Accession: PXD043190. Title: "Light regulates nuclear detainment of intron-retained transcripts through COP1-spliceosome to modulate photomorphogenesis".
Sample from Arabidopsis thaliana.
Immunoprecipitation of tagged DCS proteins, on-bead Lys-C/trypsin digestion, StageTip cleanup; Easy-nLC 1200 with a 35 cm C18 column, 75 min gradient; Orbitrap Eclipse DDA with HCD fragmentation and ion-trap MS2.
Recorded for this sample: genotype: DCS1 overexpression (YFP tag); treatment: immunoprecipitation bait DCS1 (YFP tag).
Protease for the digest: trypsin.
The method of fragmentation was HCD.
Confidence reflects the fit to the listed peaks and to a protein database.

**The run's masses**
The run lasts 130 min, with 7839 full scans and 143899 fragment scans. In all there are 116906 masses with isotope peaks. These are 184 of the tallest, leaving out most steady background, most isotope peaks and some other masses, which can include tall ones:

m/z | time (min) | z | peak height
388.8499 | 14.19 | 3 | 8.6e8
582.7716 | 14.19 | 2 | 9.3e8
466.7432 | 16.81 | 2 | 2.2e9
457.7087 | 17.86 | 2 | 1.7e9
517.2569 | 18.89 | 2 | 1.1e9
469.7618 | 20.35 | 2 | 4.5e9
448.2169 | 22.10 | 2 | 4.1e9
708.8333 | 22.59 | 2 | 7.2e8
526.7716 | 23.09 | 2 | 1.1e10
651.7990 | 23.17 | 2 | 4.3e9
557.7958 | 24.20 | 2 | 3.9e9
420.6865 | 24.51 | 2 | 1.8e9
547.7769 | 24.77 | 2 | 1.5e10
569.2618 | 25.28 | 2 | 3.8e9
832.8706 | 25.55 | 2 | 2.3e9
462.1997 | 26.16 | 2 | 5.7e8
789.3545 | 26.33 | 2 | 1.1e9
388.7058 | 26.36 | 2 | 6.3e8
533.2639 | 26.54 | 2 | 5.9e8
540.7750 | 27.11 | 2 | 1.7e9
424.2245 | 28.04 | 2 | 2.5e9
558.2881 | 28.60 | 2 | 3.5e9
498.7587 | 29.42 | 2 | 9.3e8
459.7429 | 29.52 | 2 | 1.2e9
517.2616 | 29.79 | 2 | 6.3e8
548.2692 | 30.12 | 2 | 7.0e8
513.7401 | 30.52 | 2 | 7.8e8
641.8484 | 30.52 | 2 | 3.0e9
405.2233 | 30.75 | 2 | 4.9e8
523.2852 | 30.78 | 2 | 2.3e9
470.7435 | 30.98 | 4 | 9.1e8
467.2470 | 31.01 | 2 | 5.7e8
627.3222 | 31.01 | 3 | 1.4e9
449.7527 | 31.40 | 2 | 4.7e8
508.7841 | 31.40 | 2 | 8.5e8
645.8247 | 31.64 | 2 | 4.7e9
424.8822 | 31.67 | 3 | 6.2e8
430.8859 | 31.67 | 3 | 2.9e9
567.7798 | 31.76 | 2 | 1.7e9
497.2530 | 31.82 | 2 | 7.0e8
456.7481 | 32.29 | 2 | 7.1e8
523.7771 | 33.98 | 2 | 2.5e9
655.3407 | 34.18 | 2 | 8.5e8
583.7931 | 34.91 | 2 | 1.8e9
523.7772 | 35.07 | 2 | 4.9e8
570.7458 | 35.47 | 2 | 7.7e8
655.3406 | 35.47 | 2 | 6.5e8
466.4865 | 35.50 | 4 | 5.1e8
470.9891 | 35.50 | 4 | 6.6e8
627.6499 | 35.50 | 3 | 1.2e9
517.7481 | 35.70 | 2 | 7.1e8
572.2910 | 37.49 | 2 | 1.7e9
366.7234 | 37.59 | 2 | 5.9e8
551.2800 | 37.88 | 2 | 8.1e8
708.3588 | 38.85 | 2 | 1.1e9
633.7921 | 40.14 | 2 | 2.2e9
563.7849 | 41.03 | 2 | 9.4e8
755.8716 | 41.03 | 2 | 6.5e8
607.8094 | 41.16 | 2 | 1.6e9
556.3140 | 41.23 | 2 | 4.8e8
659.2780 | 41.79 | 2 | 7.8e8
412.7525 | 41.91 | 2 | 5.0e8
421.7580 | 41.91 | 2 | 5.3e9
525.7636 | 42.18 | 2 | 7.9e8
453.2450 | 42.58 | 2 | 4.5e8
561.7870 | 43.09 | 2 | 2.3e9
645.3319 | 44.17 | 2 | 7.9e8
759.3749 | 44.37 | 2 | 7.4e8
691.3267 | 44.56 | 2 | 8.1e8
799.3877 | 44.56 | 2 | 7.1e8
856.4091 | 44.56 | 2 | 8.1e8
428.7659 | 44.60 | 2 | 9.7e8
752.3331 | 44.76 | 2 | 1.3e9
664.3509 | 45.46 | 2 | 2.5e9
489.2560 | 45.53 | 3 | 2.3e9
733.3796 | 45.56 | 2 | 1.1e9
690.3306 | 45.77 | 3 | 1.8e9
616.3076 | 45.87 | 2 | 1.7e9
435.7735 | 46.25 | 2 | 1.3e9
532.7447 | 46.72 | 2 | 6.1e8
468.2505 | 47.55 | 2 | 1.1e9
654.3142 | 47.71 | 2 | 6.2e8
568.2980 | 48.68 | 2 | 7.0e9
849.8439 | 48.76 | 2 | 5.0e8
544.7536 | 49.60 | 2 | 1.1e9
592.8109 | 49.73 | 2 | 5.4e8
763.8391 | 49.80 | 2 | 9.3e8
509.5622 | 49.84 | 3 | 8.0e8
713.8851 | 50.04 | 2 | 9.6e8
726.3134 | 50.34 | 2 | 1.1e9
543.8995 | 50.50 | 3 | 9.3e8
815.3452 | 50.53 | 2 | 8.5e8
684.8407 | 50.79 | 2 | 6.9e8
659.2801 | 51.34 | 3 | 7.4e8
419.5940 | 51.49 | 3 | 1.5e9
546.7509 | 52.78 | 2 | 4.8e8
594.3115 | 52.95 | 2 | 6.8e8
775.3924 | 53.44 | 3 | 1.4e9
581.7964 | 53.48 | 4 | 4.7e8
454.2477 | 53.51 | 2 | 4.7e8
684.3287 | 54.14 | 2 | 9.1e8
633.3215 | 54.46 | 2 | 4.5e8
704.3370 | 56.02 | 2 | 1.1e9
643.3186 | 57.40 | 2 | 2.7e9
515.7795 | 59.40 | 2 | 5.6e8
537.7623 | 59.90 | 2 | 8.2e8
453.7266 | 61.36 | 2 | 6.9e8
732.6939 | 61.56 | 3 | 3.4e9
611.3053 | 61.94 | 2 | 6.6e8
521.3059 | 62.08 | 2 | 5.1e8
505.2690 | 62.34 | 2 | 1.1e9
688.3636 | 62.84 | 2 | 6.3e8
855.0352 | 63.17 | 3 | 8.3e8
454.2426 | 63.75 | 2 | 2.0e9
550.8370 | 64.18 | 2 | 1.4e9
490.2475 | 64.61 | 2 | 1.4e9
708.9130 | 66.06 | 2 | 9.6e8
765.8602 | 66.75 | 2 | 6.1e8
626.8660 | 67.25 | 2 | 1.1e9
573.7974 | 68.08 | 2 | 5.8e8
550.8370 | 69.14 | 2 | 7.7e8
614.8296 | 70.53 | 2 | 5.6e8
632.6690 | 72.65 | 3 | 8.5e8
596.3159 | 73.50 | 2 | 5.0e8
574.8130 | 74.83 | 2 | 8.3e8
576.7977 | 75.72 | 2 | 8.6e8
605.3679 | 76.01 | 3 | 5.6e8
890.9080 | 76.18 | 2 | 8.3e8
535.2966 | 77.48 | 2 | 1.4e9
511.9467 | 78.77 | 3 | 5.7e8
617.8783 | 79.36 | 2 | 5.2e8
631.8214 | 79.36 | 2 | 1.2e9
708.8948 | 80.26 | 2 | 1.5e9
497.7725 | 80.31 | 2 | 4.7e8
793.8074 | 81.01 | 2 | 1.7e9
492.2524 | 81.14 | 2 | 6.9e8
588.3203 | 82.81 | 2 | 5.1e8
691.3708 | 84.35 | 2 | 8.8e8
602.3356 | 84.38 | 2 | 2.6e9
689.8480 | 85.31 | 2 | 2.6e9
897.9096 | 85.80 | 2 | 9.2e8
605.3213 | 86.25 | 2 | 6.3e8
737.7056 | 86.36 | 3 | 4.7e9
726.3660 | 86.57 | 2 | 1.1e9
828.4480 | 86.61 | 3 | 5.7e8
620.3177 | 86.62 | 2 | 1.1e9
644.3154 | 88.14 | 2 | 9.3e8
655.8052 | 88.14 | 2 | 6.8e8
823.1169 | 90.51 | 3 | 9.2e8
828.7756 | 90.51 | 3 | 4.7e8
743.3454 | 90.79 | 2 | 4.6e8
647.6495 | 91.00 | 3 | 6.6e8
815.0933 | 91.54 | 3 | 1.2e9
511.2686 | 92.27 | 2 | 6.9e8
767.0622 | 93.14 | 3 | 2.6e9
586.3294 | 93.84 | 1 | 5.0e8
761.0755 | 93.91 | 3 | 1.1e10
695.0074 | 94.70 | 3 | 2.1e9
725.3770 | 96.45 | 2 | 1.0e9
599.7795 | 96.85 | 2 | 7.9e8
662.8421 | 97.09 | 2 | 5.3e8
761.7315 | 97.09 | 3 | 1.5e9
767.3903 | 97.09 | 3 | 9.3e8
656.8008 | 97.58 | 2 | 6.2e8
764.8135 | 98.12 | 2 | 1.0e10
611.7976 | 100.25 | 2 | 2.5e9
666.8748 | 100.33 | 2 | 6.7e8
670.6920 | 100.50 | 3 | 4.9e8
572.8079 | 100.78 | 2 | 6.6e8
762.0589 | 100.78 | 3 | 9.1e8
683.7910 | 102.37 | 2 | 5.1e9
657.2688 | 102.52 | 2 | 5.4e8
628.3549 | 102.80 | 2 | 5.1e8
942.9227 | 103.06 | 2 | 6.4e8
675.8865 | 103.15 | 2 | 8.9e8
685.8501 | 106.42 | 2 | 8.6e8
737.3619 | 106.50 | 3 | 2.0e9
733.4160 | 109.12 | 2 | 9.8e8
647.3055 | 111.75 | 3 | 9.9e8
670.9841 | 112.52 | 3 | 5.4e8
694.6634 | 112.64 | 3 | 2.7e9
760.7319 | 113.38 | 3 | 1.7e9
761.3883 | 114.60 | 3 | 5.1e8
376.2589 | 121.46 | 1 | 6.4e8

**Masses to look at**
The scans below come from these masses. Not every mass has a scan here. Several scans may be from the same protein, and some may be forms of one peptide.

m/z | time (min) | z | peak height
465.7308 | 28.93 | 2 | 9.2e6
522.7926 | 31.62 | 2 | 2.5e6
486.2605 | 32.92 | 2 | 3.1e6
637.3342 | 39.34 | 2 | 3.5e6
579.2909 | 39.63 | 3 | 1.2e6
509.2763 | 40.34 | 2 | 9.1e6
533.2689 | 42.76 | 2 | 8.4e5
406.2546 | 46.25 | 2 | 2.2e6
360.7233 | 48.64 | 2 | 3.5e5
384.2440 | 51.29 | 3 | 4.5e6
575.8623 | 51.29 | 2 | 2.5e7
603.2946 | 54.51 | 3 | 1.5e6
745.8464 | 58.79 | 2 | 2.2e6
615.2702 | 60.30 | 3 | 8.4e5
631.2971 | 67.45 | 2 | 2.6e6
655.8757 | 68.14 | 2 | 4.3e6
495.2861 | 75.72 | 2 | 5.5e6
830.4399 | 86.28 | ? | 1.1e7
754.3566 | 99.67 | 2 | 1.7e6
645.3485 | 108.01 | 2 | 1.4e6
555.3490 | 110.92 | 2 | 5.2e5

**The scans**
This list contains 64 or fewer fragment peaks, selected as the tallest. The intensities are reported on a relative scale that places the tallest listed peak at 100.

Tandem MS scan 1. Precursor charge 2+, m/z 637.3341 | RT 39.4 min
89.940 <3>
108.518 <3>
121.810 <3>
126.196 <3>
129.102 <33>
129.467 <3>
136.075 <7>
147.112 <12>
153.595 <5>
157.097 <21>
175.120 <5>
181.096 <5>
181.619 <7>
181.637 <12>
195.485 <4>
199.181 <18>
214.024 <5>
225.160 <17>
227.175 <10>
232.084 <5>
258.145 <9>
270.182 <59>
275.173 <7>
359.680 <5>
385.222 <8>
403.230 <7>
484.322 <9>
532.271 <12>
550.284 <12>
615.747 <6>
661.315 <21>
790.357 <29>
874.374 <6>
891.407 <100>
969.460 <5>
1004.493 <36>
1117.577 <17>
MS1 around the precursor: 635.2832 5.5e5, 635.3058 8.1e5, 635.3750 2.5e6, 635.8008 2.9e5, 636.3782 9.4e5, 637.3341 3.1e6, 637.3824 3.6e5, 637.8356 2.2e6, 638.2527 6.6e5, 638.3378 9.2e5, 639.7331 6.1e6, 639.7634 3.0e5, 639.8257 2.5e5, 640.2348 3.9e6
Annotated peaks: y(1) +K 147.11, y(2) +Q 275.17, y(3) +Q 403.23, y(4) +E 532.27, y(5) +E 661.32, y(6) +E 790.36, y(7) +T 891.41, y(8) +L 1004.49, y(9) +L 1117.58, b(2) +GV 157.10, b(3) +L 270.18, y(2)-NH3 258.15, y(3)-H2O 385.22, y(7)-NH3 874.37, y(9)-H2O++ 550.28, a(2) 129.10, internal-LL-CO 199.18, internal-LL 227.18
Interpretation: GVLLTEEEQQK
Posterior probability: 0.99

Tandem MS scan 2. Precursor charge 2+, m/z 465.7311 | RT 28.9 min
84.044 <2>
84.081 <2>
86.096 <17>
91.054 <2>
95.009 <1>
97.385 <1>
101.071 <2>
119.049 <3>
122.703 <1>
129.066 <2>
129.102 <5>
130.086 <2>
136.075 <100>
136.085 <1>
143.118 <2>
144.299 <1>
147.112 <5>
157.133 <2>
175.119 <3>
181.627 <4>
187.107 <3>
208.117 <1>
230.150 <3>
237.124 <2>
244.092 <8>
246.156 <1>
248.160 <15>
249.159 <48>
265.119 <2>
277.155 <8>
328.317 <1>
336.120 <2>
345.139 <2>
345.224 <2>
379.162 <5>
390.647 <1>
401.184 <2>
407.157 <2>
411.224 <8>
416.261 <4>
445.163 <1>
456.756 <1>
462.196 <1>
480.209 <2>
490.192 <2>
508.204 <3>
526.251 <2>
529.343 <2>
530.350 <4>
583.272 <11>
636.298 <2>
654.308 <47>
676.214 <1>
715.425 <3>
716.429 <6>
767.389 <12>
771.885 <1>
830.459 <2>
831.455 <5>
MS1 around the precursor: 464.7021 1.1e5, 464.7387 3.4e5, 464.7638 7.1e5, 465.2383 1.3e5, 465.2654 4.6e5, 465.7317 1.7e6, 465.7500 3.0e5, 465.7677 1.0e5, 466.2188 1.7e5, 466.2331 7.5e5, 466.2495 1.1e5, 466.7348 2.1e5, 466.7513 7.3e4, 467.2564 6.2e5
Annotated peaks: y(1) +K 147.11, y(2) +T 248.16, y(3) +Y 411.22, y(4) +D 526.25, y(5) +G 583.27, y(6) +A 654.31, y(7) +L 767.39, b(2) +YL 277.16, y(1)-H2O 129.10, y(1)-NH3 130.09, y(2)-H2O 230.15, y(6)-H2O 636.30, a(2) 249.16, internal-AG-CO 101.07, internal-AG 129.07, internal-YT-CO 237.12, internal-AGD 244.09, internal-YT 265.12, internal-GDY 336.12, internal-AGDY 407.16, imm K-NH3 84.08, imm L/I 86.10, imm Y 136.08
Interpretation: YLAGDYTK
Posterior probability: 0.99

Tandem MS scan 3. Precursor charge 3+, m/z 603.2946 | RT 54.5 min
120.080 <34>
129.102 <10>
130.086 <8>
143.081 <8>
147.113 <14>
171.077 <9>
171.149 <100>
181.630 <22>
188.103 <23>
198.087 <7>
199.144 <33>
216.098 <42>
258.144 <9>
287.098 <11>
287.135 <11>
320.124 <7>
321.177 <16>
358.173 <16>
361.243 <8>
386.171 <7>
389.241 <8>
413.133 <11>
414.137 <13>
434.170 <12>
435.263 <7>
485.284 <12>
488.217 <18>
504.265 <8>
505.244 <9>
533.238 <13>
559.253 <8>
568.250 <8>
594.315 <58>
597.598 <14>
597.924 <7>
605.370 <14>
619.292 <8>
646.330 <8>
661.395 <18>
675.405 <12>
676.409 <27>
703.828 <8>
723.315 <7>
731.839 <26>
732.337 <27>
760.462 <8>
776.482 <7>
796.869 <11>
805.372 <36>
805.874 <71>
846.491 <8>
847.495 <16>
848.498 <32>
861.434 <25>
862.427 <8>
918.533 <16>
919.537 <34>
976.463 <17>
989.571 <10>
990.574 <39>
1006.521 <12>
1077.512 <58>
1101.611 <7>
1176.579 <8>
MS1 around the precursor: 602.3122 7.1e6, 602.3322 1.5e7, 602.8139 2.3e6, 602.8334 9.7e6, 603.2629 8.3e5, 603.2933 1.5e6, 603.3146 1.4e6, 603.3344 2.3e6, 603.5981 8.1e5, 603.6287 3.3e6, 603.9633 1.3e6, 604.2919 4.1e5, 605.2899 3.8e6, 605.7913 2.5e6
Annotated peaks: y(1) +K 147.11, y(3) +LE 389.24, y(4) +D 504.27, y(5) +D 619.29, y(8) +GGK 861.43, y(9) +D 976.46, y(10) +T 1077.51, y(11) +V 1176.58, y(14)++ +GDN 731.84, y(15)++ +F 805.37, b(2) +VV 199.14, y(1)-H2O 129.10, y(1)-NH3 130.09, y(2)-H2O 258.14, y(15)-NH3++ 796.87, a(2) 171.15, internal-GDN 287.10, internal-FGD 320.12, internal-GDNV 386.17, internal-FGDN 434.17, imm F 120.08, y(14)++ 13C 732.34
Interpretation: VVFGDNVTDGGKDDLEK
Posterior probability: 0.99
Probably co-isolated: NTAASVGEITLK (2+), giving b(2) 216.10, b(3) 287.14, b(4) 358.17, y(3) 361.24, y(8) 846.49

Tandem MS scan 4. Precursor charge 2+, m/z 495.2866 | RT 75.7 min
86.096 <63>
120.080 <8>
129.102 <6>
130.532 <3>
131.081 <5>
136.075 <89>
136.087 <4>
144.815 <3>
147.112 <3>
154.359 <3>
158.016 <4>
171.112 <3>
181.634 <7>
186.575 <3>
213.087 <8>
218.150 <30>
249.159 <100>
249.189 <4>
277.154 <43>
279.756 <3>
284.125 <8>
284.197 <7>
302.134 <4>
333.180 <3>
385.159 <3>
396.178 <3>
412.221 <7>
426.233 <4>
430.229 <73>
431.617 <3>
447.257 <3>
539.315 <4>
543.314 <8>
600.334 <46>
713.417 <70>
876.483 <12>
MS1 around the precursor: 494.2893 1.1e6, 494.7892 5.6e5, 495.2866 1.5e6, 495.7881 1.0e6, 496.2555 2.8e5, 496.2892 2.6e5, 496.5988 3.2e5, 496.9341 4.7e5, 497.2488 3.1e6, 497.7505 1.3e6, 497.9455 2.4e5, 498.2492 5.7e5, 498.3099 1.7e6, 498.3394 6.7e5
Annotated peaks: y(1) +K 147.11, y(2) +A 218.15, y(3) +D 333.18, y(4) +P 430.23, y(5) +L 543.31, y(6) +G 600.33, y(7) +I 713.42, y(8) +Y 876.48, b(2) +LY 277.15, b(4) +IG 447.26, y(1)-H2O 129.10, y(4)-H2O 412.22, a(2) 249.16, internal-IG 171.11, internal-PD 213.09, internal-PDA 284.13, internal-IGL 284.20, imm L/I 86.10, imm Y 136.08
Interpretation: LYIGLPDAK
Posterior probability: 0.99

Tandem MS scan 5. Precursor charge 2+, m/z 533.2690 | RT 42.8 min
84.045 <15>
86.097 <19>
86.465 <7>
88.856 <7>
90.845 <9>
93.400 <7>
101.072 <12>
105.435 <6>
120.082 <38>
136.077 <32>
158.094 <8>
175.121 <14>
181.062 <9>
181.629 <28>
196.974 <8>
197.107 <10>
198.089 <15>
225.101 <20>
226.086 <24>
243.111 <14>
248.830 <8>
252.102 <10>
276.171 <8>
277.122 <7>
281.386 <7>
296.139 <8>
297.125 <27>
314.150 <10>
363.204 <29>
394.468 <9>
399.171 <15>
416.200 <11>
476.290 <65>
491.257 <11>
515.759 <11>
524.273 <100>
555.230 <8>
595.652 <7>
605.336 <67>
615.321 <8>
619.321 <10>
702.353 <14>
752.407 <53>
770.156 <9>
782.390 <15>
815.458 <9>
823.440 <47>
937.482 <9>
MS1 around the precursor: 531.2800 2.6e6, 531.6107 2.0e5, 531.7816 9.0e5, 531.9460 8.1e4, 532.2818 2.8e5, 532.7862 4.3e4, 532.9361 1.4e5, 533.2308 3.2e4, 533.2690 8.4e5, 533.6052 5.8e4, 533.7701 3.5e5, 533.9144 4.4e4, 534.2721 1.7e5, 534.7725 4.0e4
Annotated peaks: y(1) +R 175.12, y(2) +T 276.17, y(3) +S 363.20, y(4) +L 476.29, y(5) +E 605.34, y(6) +F 752.41, y(7) +A 823.44, y(8) +N 937.48, b(2) +QN 243.11, b(3) +A 314.15, y(1)-NH3 158.09, b(2)-H2O 225.10, b(2)-NH3 226.09, b(3)-H2O 296.14, b(3)-NH3 297.13, a(1) 101.07, prec-H2O++ 524.27, internal-FE 277.12, imm E-H2O 84.05, imm L/I 86.10, imm F 120.08
Interpretation: QNAFELSTR
Posterior probability: 0.99

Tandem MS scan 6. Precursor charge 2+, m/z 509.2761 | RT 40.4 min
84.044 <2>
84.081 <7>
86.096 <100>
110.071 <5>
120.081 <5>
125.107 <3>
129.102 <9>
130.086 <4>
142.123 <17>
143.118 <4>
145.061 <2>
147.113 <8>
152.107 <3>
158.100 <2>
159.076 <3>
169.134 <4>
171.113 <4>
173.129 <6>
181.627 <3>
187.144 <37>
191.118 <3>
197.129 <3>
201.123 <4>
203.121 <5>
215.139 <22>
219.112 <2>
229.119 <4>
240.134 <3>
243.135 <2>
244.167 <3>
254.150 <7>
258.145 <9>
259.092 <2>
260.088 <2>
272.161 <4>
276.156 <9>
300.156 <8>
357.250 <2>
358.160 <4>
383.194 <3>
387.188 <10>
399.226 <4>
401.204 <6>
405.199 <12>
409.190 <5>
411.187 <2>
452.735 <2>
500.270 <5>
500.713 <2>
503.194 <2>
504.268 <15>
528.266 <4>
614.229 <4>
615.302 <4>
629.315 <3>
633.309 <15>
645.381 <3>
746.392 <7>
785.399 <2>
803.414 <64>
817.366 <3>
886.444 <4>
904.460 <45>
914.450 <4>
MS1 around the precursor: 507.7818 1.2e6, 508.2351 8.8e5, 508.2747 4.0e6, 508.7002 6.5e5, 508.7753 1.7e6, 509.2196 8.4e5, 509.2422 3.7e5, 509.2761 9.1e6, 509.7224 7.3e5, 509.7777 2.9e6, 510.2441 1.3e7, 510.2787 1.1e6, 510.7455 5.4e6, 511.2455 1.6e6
Annotated peaks: y(1) +K 147.11, y(2) +E 276.16, y(3) +E 405.20, y(4) +V 504.27, y(5) +E 633.31, y(6) +L 746.39, y(7) +G 803.41, y(8) +T 904.46, y(8)++ 452.74, b(2) +IT 215.14, b(3) +G 272.16, y(1)-H2O 129.10, y(1)-NH3 130.09, y(2)-H2O 258.15, y(3)-H2O 387.19, y(5)-H2O 615.30, y(7)-H2O 785.40, y(8)-H2O 886.44, b(2)-H2O 197.13, b(3)-H2O 254.15, a(2) 187.14, a(3) 244.17, prec-H2O++ 500.27, internal-GL-CO 143.12, internal-TG 159.08, internal-GL 171.11, internal-EV-CO 201.12, internal-EV 229.12, internal-LE 243.14, internal-EE 259.09, internal-GLE 300.16, internal-EVE 358.16, internal-GLEV 399.23, internal-TGLE 401.20, imm E-H2O 84.04, imm K-NH3 84.08, imm L/I 86.10
Interpretation: ITGLEVEEK
Posterior probability: 0.99

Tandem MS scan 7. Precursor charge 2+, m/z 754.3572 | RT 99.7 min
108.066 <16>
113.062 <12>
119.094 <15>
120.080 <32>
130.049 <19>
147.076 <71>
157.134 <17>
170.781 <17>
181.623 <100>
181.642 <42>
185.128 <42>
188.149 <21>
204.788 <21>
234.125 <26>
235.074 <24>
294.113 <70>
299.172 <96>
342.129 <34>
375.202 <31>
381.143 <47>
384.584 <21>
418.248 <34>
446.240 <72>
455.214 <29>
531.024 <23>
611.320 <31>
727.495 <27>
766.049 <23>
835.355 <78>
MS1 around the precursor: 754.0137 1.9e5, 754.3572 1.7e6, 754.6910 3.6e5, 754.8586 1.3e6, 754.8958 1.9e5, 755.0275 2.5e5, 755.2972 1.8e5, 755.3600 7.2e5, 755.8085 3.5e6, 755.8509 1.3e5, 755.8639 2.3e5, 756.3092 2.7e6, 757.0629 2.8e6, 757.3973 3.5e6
Annotated peaks: y(1) +Q 147.08, y(2) +M[Oxidation] 294.11, y(3) +S 381.14, y(7) 835.36, b(2) +AL 185.13, b(3) +N 299.17, b(4) +F 446.24, y(1)-NH3 130.05, a(2) 157.13, a(4) 418.25, internal-SM[Oxidation] 235.07, internal-PDE 342.13, internal-LNF 375.20, internal-PDEL 455.21, imm F 120.08
Interpretation: ALNFINPDELSM[Oxidation]Q
Posterior probability: 0.99

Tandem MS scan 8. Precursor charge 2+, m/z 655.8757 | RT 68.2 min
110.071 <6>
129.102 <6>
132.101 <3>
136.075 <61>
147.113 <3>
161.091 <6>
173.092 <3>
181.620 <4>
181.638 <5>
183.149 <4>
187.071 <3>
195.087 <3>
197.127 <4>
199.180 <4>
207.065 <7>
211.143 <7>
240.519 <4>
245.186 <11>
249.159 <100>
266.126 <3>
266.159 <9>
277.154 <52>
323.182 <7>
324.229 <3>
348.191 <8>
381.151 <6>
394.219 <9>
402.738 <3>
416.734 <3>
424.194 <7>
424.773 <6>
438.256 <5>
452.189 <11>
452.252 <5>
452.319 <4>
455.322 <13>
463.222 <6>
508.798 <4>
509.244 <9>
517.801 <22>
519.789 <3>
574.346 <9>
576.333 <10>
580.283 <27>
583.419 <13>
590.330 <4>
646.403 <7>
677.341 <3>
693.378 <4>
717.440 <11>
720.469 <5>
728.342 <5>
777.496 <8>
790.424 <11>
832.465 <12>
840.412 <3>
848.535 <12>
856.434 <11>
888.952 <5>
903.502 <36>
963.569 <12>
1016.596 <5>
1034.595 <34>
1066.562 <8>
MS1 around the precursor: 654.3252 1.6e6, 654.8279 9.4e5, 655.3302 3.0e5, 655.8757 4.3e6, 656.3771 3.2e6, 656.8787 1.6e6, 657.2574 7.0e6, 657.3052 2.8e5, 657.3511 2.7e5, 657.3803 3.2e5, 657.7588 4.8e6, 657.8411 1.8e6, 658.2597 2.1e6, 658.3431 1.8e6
Annotated peaks: y(1) +L 132.10, y(2) +L 245.19, y(4) +PL 455.32, y(5) +K 583.42, y(6) +H 720.47, y(7) +G 777.50, y(8) +A 848.54, y(8)++ 424.77, y(9) +D 963.57, y(10) +A 1034.60, y(10)++ 517.80, y(11)++ +L 574.35, b(2) +YL 277.15, b(3) +A 348.19, b(4) +D 463.22, b(7) +AGH 728.34, b(8) +K 856.43, b(10) +PL 1066.56, b(11)++ +L 590.33, y(10)-H2O 1016.60, y(10)-H2O++ 508.80, a(2) 249.16, internal-PL-CO 183.15, internal-AD 187.07, internal-GH 195.09, internal-PL 211.14, internal-AGH 266.13, internal-HK 266.16, internal-GHK 323.18, internal-PLL 324.23, internal-DAGH 381.15, internal-AGHK 394.22, internal-KPLL 452.32, imm H 110.07, imm Y 136.08
Interpretation: YLADAGHKPLLL
Posterior probability: 0.99

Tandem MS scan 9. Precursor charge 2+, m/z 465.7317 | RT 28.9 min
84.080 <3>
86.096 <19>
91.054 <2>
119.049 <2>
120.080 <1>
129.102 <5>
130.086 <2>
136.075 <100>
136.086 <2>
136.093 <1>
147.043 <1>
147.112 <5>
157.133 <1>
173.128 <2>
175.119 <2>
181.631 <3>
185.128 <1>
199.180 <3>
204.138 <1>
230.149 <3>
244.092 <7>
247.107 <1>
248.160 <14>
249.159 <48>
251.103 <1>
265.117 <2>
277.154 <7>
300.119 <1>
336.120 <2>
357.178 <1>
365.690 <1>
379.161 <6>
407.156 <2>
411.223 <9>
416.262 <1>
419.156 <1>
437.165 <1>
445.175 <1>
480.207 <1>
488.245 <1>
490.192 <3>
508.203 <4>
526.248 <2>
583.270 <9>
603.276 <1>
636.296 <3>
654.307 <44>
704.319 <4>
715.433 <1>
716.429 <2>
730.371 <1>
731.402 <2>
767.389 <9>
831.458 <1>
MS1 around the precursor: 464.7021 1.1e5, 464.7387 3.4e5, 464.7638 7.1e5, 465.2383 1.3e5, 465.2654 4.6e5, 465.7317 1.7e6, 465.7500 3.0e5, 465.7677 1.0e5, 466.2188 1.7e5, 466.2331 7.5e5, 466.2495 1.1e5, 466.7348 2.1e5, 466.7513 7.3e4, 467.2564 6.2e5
The same precursor as scan 2 and at about the same time. Recurring here: that scan's b(2), y(1), y(2), y(3), y(4), y(5), y(6) and y(7).
Annotated peaks: y(1) +K 147.11, y(2) +T 248.16, y(3) +Y 411.22, y(4) +D 526.25, y(5) +G 583.27, y(6) +A 654.31, y(7) +L 767.39, b(2) +YL 277.15, y(1)-H2O 129.10, y(1)-NH3 130.09, y(2)-H2O 230.15, y(6)-H2O 636.30, a(2) 249.16, internal-LA-CO 157.13, internal-LA 185.13, internal-AGD 244.09, internal-YT-H2O 247.11, internal-YT 265.12, internal-GDY 336.12, internal-LAGD 357.18, internal-AGDY 407.16, internal-GDYT 437.17, imm K-NH3 84.08, imm L/I 86.10, imm Y 136.08
Interpretation: YLAGDYTK
Posterior probability: 0.99

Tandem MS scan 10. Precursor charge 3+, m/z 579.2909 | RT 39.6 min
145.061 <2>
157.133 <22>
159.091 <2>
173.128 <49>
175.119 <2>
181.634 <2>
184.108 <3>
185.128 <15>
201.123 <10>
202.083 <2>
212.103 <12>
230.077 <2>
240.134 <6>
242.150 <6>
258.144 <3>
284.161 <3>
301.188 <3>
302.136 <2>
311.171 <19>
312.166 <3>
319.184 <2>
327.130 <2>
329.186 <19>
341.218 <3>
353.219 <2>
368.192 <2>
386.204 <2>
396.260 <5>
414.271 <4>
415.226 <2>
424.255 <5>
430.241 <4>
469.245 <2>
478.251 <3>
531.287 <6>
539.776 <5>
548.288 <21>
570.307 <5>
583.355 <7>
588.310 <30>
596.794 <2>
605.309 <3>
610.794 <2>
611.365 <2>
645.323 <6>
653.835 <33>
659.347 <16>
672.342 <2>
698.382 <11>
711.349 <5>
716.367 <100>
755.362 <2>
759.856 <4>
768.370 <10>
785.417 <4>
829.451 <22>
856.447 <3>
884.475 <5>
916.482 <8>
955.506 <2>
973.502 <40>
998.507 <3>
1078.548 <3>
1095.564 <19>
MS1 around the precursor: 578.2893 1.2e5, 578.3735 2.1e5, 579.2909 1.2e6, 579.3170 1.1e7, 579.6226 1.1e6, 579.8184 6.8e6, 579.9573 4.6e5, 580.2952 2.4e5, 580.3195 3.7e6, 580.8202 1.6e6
Annotated peaks: y(3) +PPK 341.22, y(5) +NR 611.37, y(7) +WS 884.48, y(8) +N 998.51, y(9) +P 1095.56, y(9)++ 548.29, y(10)++ +N 605.31, y(11)++ +P 653.84, y(12)++ +D 711.35, y(13)++ +N 768.37, b(2) +SL 201.12, y(9)-NH3 1078.55, y(9)-NH3++ 539.78, y(10)-NH3++ 596.79, y(11)-NH3++ 645.32, y(13)-NH3++ 759.86, a(2) 173.13, internal-NDP 327.13, internal-PNWSNR 755.36, imm W 159.09
Interpretation: SLNDPNPNWSNRPPK
Posterior probability: 0.90

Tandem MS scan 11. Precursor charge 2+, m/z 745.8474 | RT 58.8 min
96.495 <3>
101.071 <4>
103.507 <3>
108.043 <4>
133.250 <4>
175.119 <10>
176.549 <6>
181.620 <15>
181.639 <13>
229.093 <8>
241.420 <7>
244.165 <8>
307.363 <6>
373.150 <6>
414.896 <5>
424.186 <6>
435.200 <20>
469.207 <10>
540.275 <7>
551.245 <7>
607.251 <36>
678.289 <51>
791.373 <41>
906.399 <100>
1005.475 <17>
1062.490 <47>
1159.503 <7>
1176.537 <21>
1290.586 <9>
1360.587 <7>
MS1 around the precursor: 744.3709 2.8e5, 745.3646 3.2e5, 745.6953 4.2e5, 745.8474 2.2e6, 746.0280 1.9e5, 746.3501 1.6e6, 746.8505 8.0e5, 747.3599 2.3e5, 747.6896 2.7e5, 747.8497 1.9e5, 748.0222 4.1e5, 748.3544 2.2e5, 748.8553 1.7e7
Annotated peaks: y(1) +R 175.12, y(3) +ME 435.20, y(5) +GD 607.25, y(6) +A 678.29, y(7) +L 791.37, y(8) +D 906.40, y(9) +V 1005.48, y(10) +G 1062.49, y(11) +N 1176.54, y(12) +N 1290.59, y(11)-NH3 1159.50, y(13)-NH3 1360.59, b(5)-NH3 469.21, internal-NN 229.09, internal-SNNG 373.15
Interpretation: LSNNGVDLAGDMER
Posterior probability: 0.99

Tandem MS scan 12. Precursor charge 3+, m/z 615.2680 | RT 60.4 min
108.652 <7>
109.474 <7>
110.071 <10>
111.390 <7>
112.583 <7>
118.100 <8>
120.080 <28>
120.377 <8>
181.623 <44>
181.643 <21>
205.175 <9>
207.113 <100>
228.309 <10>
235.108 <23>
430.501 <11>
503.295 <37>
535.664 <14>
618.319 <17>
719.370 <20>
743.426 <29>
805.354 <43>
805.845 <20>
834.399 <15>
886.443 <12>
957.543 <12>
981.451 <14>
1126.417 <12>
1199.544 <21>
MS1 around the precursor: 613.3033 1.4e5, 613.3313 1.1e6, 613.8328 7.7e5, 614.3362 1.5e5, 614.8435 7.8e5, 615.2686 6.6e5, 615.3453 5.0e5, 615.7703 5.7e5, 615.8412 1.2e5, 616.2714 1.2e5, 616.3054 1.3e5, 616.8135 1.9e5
Annotated peaks: y(4) 503.30, y(5) +D 618.32, y(6) +T 719.37, y(7) +D 834.40, y(8) +F 981.45, y(10) +SM 1199.54, y(14)++ 805.35, b(2) +SF 235.11, a(2) 207.11, imm H 110.07, imm F 120.08
Interpretation: SFTGDHSMFDTDTVQR
Posterior probability: 0.90

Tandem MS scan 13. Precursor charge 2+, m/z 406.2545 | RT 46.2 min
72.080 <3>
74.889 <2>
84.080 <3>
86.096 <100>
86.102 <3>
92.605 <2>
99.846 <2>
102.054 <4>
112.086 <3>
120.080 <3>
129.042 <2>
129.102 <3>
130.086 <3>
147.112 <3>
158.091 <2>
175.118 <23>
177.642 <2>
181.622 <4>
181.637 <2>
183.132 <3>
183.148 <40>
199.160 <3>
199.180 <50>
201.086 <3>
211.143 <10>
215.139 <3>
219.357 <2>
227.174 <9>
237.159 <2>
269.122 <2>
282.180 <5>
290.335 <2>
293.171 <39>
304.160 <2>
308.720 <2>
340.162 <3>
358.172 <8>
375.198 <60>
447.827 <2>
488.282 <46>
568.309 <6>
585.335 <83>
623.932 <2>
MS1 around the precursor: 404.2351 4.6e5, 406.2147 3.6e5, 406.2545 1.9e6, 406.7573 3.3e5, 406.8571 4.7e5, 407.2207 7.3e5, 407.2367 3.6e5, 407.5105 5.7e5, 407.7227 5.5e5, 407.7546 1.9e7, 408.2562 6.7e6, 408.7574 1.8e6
Annotated peaks: y(1) +R 175.12, y(2) +E 304.16, y(3) +A 375.20, y(4) +I 488.28, y(5) +P 585.34, y(5)++ 293.17, b(2) +LL 227.17, y(1)-NH3 158.09, y(3)-NH3 358.17, y(5)-NH3 568.31, a(2) 199.18, internal-LP-CO 183.15, internal-AE 201.09, internal-LP 211.14, internal-PIA 282.18, imm L/I 86.10, imm E 102.05, imm R-NH3 112.09
Interpretation: LLPIAER
Posterior probability: 0.98

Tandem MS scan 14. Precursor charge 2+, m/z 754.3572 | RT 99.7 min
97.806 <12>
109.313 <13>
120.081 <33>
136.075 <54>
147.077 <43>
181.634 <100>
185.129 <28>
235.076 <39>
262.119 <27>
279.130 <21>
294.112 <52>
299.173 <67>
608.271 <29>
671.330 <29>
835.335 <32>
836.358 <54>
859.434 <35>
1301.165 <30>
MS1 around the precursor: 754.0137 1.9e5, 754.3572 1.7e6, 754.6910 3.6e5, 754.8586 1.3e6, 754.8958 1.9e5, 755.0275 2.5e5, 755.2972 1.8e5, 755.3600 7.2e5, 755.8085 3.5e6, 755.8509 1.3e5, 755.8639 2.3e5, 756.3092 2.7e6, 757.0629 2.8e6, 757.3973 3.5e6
The same precursor as scan 7 and at about the same time. Shared peaks include scan 7's b(2), b(3), y(1) and y(2).
Annotated peaks: y(1) +Q 147.08, y(2) +M[Oxidation] 294.11, b(2) +AL 185.13, b(3) +N 299.17, imm F 120.08
Interpretation: ALNFINPDELSM[Oxidation]Q
Posterior probability: 0.85

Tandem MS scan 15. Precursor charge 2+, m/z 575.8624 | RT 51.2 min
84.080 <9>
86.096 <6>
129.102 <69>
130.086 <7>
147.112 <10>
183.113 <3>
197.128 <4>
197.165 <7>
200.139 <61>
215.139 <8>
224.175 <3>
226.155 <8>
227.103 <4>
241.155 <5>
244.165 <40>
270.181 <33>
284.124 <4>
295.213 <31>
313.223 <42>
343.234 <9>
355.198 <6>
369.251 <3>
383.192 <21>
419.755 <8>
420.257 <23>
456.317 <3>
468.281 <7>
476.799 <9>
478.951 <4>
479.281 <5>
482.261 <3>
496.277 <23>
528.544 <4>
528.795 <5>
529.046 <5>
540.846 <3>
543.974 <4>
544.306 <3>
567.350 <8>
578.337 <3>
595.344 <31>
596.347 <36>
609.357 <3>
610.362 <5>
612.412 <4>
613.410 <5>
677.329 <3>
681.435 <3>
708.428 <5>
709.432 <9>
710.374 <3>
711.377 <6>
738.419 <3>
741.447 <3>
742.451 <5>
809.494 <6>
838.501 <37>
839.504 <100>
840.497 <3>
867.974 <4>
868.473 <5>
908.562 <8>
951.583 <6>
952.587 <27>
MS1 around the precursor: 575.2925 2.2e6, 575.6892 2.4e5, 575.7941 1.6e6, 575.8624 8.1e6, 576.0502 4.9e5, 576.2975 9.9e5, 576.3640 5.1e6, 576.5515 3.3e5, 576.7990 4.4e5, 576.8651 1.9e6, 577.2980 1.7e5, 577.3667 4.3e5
Annotated peaks: y(1) +K 147.11, y(2) +P 244.17, y(3) +V 343.23, y(4) +I 456.32, y(6) +GV 612.41, y(7) +E 741.45, y(8) +P 838.50, y(8)++ 419.76, y(9) +L 951.58, b(2) +AK 200.14, b(3) +L 313.22, y(1)-H2O 129.10, y(1)-NH3 130.09, y(2)-H2O 226.16, b(2)-NH3 183.11, b(3)-H2O 295.21, prec-NH3++ 567.35, internal-GVI 270.18, internal-PEG 284.12, internal-GVIV 369.25, internal-PEGV 383.19, internal-KLPE 468.28, internal-PEGVI 496.28, internal-PEGVIV 595.34, imm K-NH3 84.08, imm L/I 86.10
Interpretation: AKLPEGVIVPK
Posterior probability: 0.99

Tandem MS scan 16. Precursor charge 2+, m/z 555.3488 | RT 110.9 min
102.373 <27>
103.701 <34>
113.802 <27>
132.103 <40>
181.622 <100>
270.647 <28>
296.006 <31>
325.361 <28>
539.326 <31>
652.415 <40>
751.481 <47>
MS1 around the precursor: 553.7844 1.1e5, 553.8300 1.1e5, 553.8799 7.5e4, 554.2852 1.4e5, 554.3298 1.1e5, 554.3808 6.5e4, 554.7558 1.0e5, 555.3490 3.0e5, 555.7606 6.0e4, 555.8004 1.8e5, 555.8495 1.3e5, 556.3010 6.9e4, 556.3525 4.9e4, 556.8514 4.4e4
Annotated peaks: y(1) +L 132.10, b(5) 539.33, b(6) +I 652.42, b(7) +V 751.48
Interpretation: LPVQTIVQVL
Posterior probability: 0.75

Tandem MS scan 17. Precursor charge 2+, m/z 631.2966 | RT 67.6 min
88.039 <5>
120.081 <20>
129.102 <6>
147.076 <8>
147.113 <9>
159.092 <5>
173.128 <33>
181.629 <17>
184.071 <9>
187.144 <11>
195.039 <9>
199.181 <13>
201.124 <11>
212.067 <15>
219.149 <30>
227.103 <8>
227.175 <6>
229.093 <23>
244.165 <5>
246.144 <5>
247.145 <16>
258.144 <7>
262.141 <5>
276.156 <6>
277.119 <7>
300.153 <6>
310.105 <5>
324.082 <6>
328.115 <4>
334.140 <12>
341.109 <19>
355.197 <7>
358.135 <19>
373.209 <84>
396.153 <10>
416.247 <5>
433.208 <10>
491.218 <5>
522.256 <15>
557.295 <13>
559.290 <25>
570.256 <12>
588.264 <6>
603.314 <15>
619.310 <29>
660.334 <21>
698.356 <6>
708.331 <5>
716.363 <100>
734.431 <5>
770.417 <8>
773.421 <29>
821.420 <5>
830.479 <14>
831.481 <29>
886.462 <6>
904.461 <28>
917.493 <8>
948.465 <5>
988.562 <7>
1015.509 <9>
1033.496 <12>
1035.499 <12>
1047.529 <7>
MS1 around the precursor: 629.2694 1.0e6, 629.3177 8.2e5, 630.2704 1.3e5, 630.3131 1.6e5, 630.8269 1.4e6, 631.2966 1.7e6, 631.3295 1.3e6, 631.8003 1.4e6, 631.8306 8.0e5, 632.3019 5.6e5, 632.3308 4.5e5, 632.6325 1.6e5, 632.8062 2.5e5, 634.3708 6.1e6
Annotated peaks: y(1) +K 147.11, y(2) +E 276.16, y(3) +P 373.21, y(4) +W 559.29, y(5) +T 660.33, y(6) +L 773.42, y(7) +M 904.46, y(8) +E 1033.50, b(2) +NN 229.09, b(3) +E 358.14, y(1)-H2O 129.10, y(2)-H2O 258.14, y(3)-H2O 355.20, b(2)-NH3 212.07, b(3)-NH3 341.11, imm W 159.09
Interpretation: NNEMLTWPEK
Posterior probability: 0.99

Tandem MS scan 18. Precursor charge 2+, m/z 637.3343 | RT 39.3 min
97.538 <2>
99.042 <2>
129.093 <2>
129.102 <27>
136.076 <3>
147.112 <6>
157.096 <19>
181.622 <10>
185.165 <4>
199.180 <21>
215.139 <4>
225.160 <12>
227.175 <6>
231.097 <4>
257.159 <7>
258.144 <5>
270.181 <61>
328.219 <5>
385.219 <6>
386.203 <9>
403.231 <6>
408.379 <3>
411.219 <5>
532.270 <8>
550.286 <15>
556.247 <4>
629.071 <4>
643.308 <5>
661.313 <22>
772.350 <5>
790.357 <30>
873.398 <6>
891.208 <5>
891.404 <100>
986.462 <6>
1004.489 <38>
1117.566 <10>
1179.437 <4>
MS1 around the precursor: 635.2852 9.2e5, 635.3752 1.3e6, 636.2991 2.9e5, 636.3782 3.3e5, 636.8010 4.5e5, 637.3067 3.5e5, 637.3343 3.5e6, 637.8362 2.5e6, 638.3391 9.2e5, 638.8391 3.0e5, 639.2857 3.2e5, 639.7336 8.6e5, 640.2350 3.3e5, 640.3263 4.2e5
Same precursor as scan 1 and at about the same time. Shared peaks include that scan's y(1), y(3), y(4), y(5), y(6), y(7), y(8) and y(9).
Annotated peaks: y(1) +K 147.11, y(3) +QQ 403.23, y(4) +E 532.27, y(5) +E 661.31, y(6) +E 790.36, y(7) +T 891.40, y(8) +L 1004.49, y(9) +L 1117.57, b(2) +GV 157.10, b(3) +L 270.18, y(2)-H2O 257.16, y(2)-NH3 258.14, y(3)-H2O 385.22, y(3)-NH3 386.20, y(5)-H2O 643.31, y(6)-H2O 772.35, y(7)-H2O 873.40, y(9)-H2O++ 550.29, a(2) 129.10, internal-LL-CO 199.18, internal-LT 215.14, internal-LL 227.18, internal-TE 231.10
Interpretation: GVLLTEEEQQK
Posterior probability: 0.99

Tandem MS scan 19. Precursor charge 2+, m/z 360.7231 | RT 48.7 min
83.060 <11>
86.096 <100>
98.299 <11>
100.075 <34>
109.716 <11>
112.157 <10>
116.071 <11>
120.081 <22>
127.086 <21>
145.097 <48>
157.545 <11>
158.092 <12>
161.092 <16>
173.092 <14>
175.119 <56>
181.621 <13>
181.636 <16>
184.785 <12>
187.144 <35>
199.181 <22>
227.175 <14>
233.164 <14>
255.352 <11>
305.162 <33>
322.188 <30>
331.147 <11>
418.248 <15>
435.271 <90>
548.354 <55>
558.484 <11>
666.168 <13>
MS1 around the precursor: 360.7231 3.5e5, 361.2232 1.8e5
Annotated peaks: none made
Interpretation: none found

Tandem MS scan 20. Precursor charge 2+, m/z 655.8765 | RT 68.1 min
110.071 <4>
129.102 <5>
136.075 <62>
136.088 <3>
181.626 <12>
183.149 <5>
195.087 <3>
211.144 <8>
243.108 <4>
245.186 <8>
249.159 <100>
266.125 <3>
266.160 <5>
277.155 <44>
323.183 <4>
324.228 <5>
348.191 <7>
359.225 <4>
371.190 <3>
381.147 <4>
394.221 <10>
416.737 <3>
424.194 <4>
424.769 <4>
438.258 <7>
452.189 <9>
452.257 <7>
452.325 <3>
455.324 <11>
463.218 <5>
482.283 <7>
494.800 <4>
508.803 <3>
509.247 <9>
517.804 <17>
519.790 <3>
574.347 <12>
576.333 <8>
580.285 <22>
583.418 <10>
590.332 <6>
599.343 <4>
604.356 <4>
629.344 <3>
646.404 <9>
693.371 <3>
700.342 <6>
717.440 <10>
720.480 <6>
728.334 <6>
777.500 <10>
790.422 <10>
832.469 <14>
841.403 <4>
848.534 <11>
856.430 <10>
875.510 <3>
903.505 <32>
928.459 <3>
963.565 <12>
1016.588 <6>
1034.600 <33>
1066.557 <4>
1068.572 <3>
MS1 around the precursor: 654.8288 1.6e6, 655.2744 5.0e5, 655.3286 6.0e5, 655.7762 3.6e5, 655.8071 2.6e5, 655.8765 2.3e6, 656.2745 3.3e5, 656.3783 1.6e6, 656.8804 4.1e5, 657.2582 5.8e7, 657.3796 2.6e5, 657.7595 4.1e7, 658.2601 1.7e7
The same precursor as scan 8 and at about the same time. Recurring here: scan 8's y(6), y(7), y(8), y(8)++, y(9), y(10), y(10)++ and y(11)++.
Annotated peaks: y(2) +LL 245.19, y(4) +PL 455.32, y(5) +K 583.42, y(6) +H 720.48, y(7) +G 777.50, y(8) +A 848.53, y(8)++ 424.77, y(9) +D 963.57, y(9)++ 482.28, y(10) +A 1034.60, y(10)++ 517.80, y(11)++ +L 574.35, b(2) +YL 277.16, b(3) +A 348.19, b(4) +D 463.22, b(7) +AGH 728.33, b(8) +K 856.43, b(10) +PL 1066.56, b(11)++ +L 590.33, y(10)-H2O 1016.59, y(10)-H2O++ 508.80, a(2) 249.16, a(7) 700.34, internal-PL-CO 183.15, internal-GH 195.09, internal-PL 211.14, internal-AGH 266.13, internal-HK 266.16, internal-GHK 323.18, internal-PLL 324.23, internal-LADA 371.19, internal-AGHK 394.22, internal-KPLL 452.33, imm H 110.07, imm Y 136.08
Interpretation: YLADAGHKPLLL
Posterior probability: 0.99

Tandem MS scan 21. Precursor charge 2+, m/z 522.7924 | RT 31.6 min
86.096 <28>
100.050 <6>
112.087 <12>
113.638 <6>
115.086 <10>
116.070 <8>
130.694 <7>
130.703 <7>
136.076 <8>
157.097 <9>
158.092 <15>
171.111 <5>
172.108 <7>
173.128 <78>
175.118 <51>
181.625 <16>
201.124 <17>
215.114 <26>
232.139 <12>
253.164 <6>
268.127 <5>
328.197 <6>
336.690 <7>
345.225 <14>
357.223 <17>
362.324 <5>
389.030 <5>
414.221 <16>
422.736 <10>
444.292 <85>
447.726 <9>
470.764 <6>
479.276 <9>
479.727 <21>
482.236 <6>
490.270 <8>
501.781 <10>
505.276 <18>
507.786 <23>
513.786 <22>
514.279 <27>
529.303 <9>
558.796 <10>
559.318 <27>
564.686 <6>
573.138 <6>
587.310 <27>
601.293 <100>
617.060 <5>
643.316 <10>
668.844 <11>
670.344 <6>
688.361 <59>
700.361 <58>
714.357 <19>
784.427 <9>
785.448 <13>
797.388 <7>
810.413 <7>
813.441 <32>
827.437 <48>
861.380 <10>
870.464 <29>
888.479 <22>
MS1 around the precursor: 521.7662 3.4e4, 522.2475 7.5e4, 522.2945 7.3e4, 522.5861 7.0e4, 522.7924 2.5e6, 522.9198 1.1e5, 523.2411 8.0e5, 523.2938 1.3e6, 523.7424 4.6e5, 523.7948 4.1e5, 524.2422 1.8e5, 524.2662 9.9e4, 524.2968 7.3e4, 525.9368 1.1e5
Annotated peaks: y(1) +R 175.12, y(2) +G 232.14, y(3) +I 345.23, y(4) +V 444.29, y(5) +D 559.32, y(6) +E 688.36, y(7)++ +R 422.74, y(8)++ +L 479.28, b(2) +SL 201.12, b(3) +R 357.22, b(5) +ED 601.29, b(6) +V 700.36, b(7) +I 813.44, b(8) +G 870.46, y(1)-NH3 158.09, y(2)-NH3 215.11, y(3)-NH3 328.20, y(6)-H2O 670.34, y(7)-NH3 827.44, y(7)-NH3++ 414.22, y(8)-NH3++ 470.76, a(2) 173.13, a(7) 785.45, prec-H2O++ 513.79, prec-NH3++ 514.28, internal-IG 171.11, imm L/I 86.10, imm R-NH3 112.09
Interpretation: SLREDVIGR
Posterior probability: 0.99

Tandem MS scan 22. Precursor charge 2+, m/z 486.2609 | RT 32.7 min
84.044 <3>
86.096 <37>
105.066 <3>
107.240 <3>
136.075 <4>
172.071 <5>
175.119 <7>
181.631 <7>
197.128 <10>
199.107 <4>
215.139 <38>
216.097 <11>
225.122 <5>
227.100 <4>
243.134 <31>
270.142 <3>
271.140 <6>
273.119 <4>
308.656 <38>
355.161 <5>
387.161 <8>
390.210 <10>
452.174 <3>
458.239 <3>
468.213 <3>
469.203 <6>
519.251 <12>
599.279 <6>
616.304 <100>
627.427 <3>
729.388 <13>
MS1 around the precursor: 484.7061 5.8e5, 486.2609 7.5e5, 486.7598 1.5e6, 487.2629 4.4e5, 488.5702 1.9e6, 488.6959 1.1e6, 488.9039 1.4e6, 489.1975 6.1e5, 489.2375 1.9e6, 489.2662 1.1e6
Annotated peaks: y(1) +R 175.12, y(3) +QS 390.21, y(4) +E 519.25, y(5) +P 616.30, y(5)++ 308.66, y(6) +I 729.39, b(2) +EL 243.13, y(5)-NH3 599.28, b(2)-H2O 225.12, a(2) 215.14, internal-PE-CO 199.11, internal-QS 216.10, internal-PE 227.10, internal-PEQ 355.16, imm E-H2O 84.04, imm L/I 86.10
Interpretation: ELIPEQSR
Posterior probability: 0.99

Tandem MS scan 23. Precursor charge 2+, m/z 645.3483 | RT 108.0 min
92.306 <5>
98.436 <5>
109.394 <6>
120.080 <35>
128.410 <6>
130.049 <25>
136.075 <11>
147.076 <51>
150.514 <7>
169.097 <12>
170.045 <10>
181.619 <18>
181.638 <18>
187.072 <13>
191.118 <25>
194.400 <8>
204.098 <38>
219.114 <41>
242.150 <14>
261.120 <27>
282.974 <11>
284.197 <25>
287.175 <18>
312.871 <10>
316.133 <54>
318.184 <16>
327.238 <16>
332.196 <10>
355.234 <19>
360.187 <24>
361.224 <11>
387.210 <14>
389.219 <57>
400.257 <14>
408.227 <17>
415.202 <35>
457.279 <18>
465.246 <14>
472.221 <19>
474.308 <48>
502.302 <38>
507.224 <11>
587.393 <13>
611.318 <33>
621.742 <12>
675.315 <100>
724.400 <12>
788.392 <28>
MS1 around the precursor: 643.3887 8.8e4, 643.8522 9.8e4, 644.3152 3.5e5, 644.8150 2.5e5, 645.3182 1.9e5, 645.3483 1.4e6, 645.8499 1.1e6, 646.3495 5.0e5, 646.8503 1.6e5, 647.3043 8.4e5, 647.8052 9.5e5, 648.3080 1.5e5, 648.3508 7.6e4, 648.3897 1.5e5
Annotated peaks: y(1) +Q 147.08, y(2) +G 204.10, y(3) +G 261.12, y(4) +V 360.19, y(5) +M[Oxidation] 507.22, y(7) +PA 675.32, y(8) +L 788.39, b(2) +FA 219.11, b(3) +I 332.20, b(4) +G 389.22, b(5) +L 502.30, y(1)-NH3 130.05, y(2)-NH3 187.07, y(7)-CH4SO 611.32, y(8)-CH4SO 724.40, a(2) 191.12, a(4) 361.22, a(5) 474.31, internal-PA 169.10, internal-AIG 242.15, internal-IGL 284.20, internal-PAM[Oxidation] 316.13, internal-AIGL 355.23, internal-PAM[Oxidation]V 415.20, internal-PAM[Oxidation]VG 472.22, imm F 120.08
Interpretation: FAIGLLPAM[Oxidation]VGGQ
Posterior probability: 0.99

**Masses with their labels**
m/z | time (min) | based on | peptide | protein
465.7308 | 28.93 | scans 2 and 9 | YLAGDYTK | PDS
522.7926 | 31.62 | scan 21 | SLREDVIGR | FTSH12
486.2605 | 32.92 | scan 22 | ELIPEQSR | SR1IP1
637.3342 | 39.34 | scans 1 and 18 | GVLLTEEEQQK | FTSH12
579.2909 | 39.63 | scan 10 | SLNDPNPNWSNRPPK | MORF8
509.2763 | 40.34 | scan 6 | ITGLEVEEK | FTSH12
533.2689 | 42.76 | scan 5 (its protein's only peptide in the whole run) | QNAFELSTR | PH domain-containing protein (A0A654FYT3) (rests on one peptide)
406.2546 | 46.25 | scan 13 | LLPIAER | SR1IP1 (or a close relative)
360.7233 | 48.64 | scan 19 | unknown | -
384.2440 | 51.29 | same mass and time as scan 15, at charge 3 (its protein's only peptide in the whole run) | AKLPEGVIVPK | OHP1 (rests on one peptide)
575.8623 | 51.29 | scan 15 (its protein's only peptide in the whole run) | AKLPEGVIVPK | OHP1 (rests on one peptide)
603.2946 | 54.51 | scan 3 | VVFGDNVTDGGKDDLEK | FTSH12
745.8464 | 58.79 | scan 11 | LSNNGVDLAGDMER | SR1IP1
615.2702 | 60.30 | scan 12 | SFTGDHSMFDTDTVQR | SR1IP1
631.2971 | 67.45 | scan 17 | NNEMLTWPEK | PDS
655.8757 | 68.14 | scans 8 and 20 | YLADAGHKPLLL | PDS
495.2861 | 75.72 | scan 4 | LYIGLPDAK | FTSH12
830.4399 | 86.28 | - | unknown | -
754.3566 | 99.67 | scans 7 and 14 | ALNFINPDELSM[Oxidation]Q | PDS
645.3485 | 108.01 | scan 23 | FAIGLLPAM[Oxidation]VGGQ | PDS
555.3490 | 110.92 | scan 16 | LPVQTIVQVL (uncertain) | SR1IP1, if the peptide is right

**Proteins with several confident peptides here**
- Scans 1, 3, 4, 6, 18 and 21: 5 peptides of ATP-dependent zinc metalloprotease FTSH 12, chloroplastic (FTSH12, Q9SAJ3). These scans cover residues 329-337, 662-670, 743-753, 836-852 and 953-961 of its 1008 residues.
- Scans 2, 7, 8, 9, 14, 17, 20 and 23: 5 peptides of 15-cis-phytoene desaturase, chloroplastic/chromoplastic (PDS, Q07356). These scans cover residues 110-121, 209-218, 221-233, 268-280 and 515-522 of its 566 residues.
- Scans 11, 12, 13 and 22: 4 peptides of BTB/POZ domain-containing protein SR1IP1 (SR1IP1, Q66GP0). These scans cover residues 149-155, 330-345, 360-373 and 401-408 of its 604 residues. 1 of the peptides could also come from a close relative. Scan 16 may belong here too.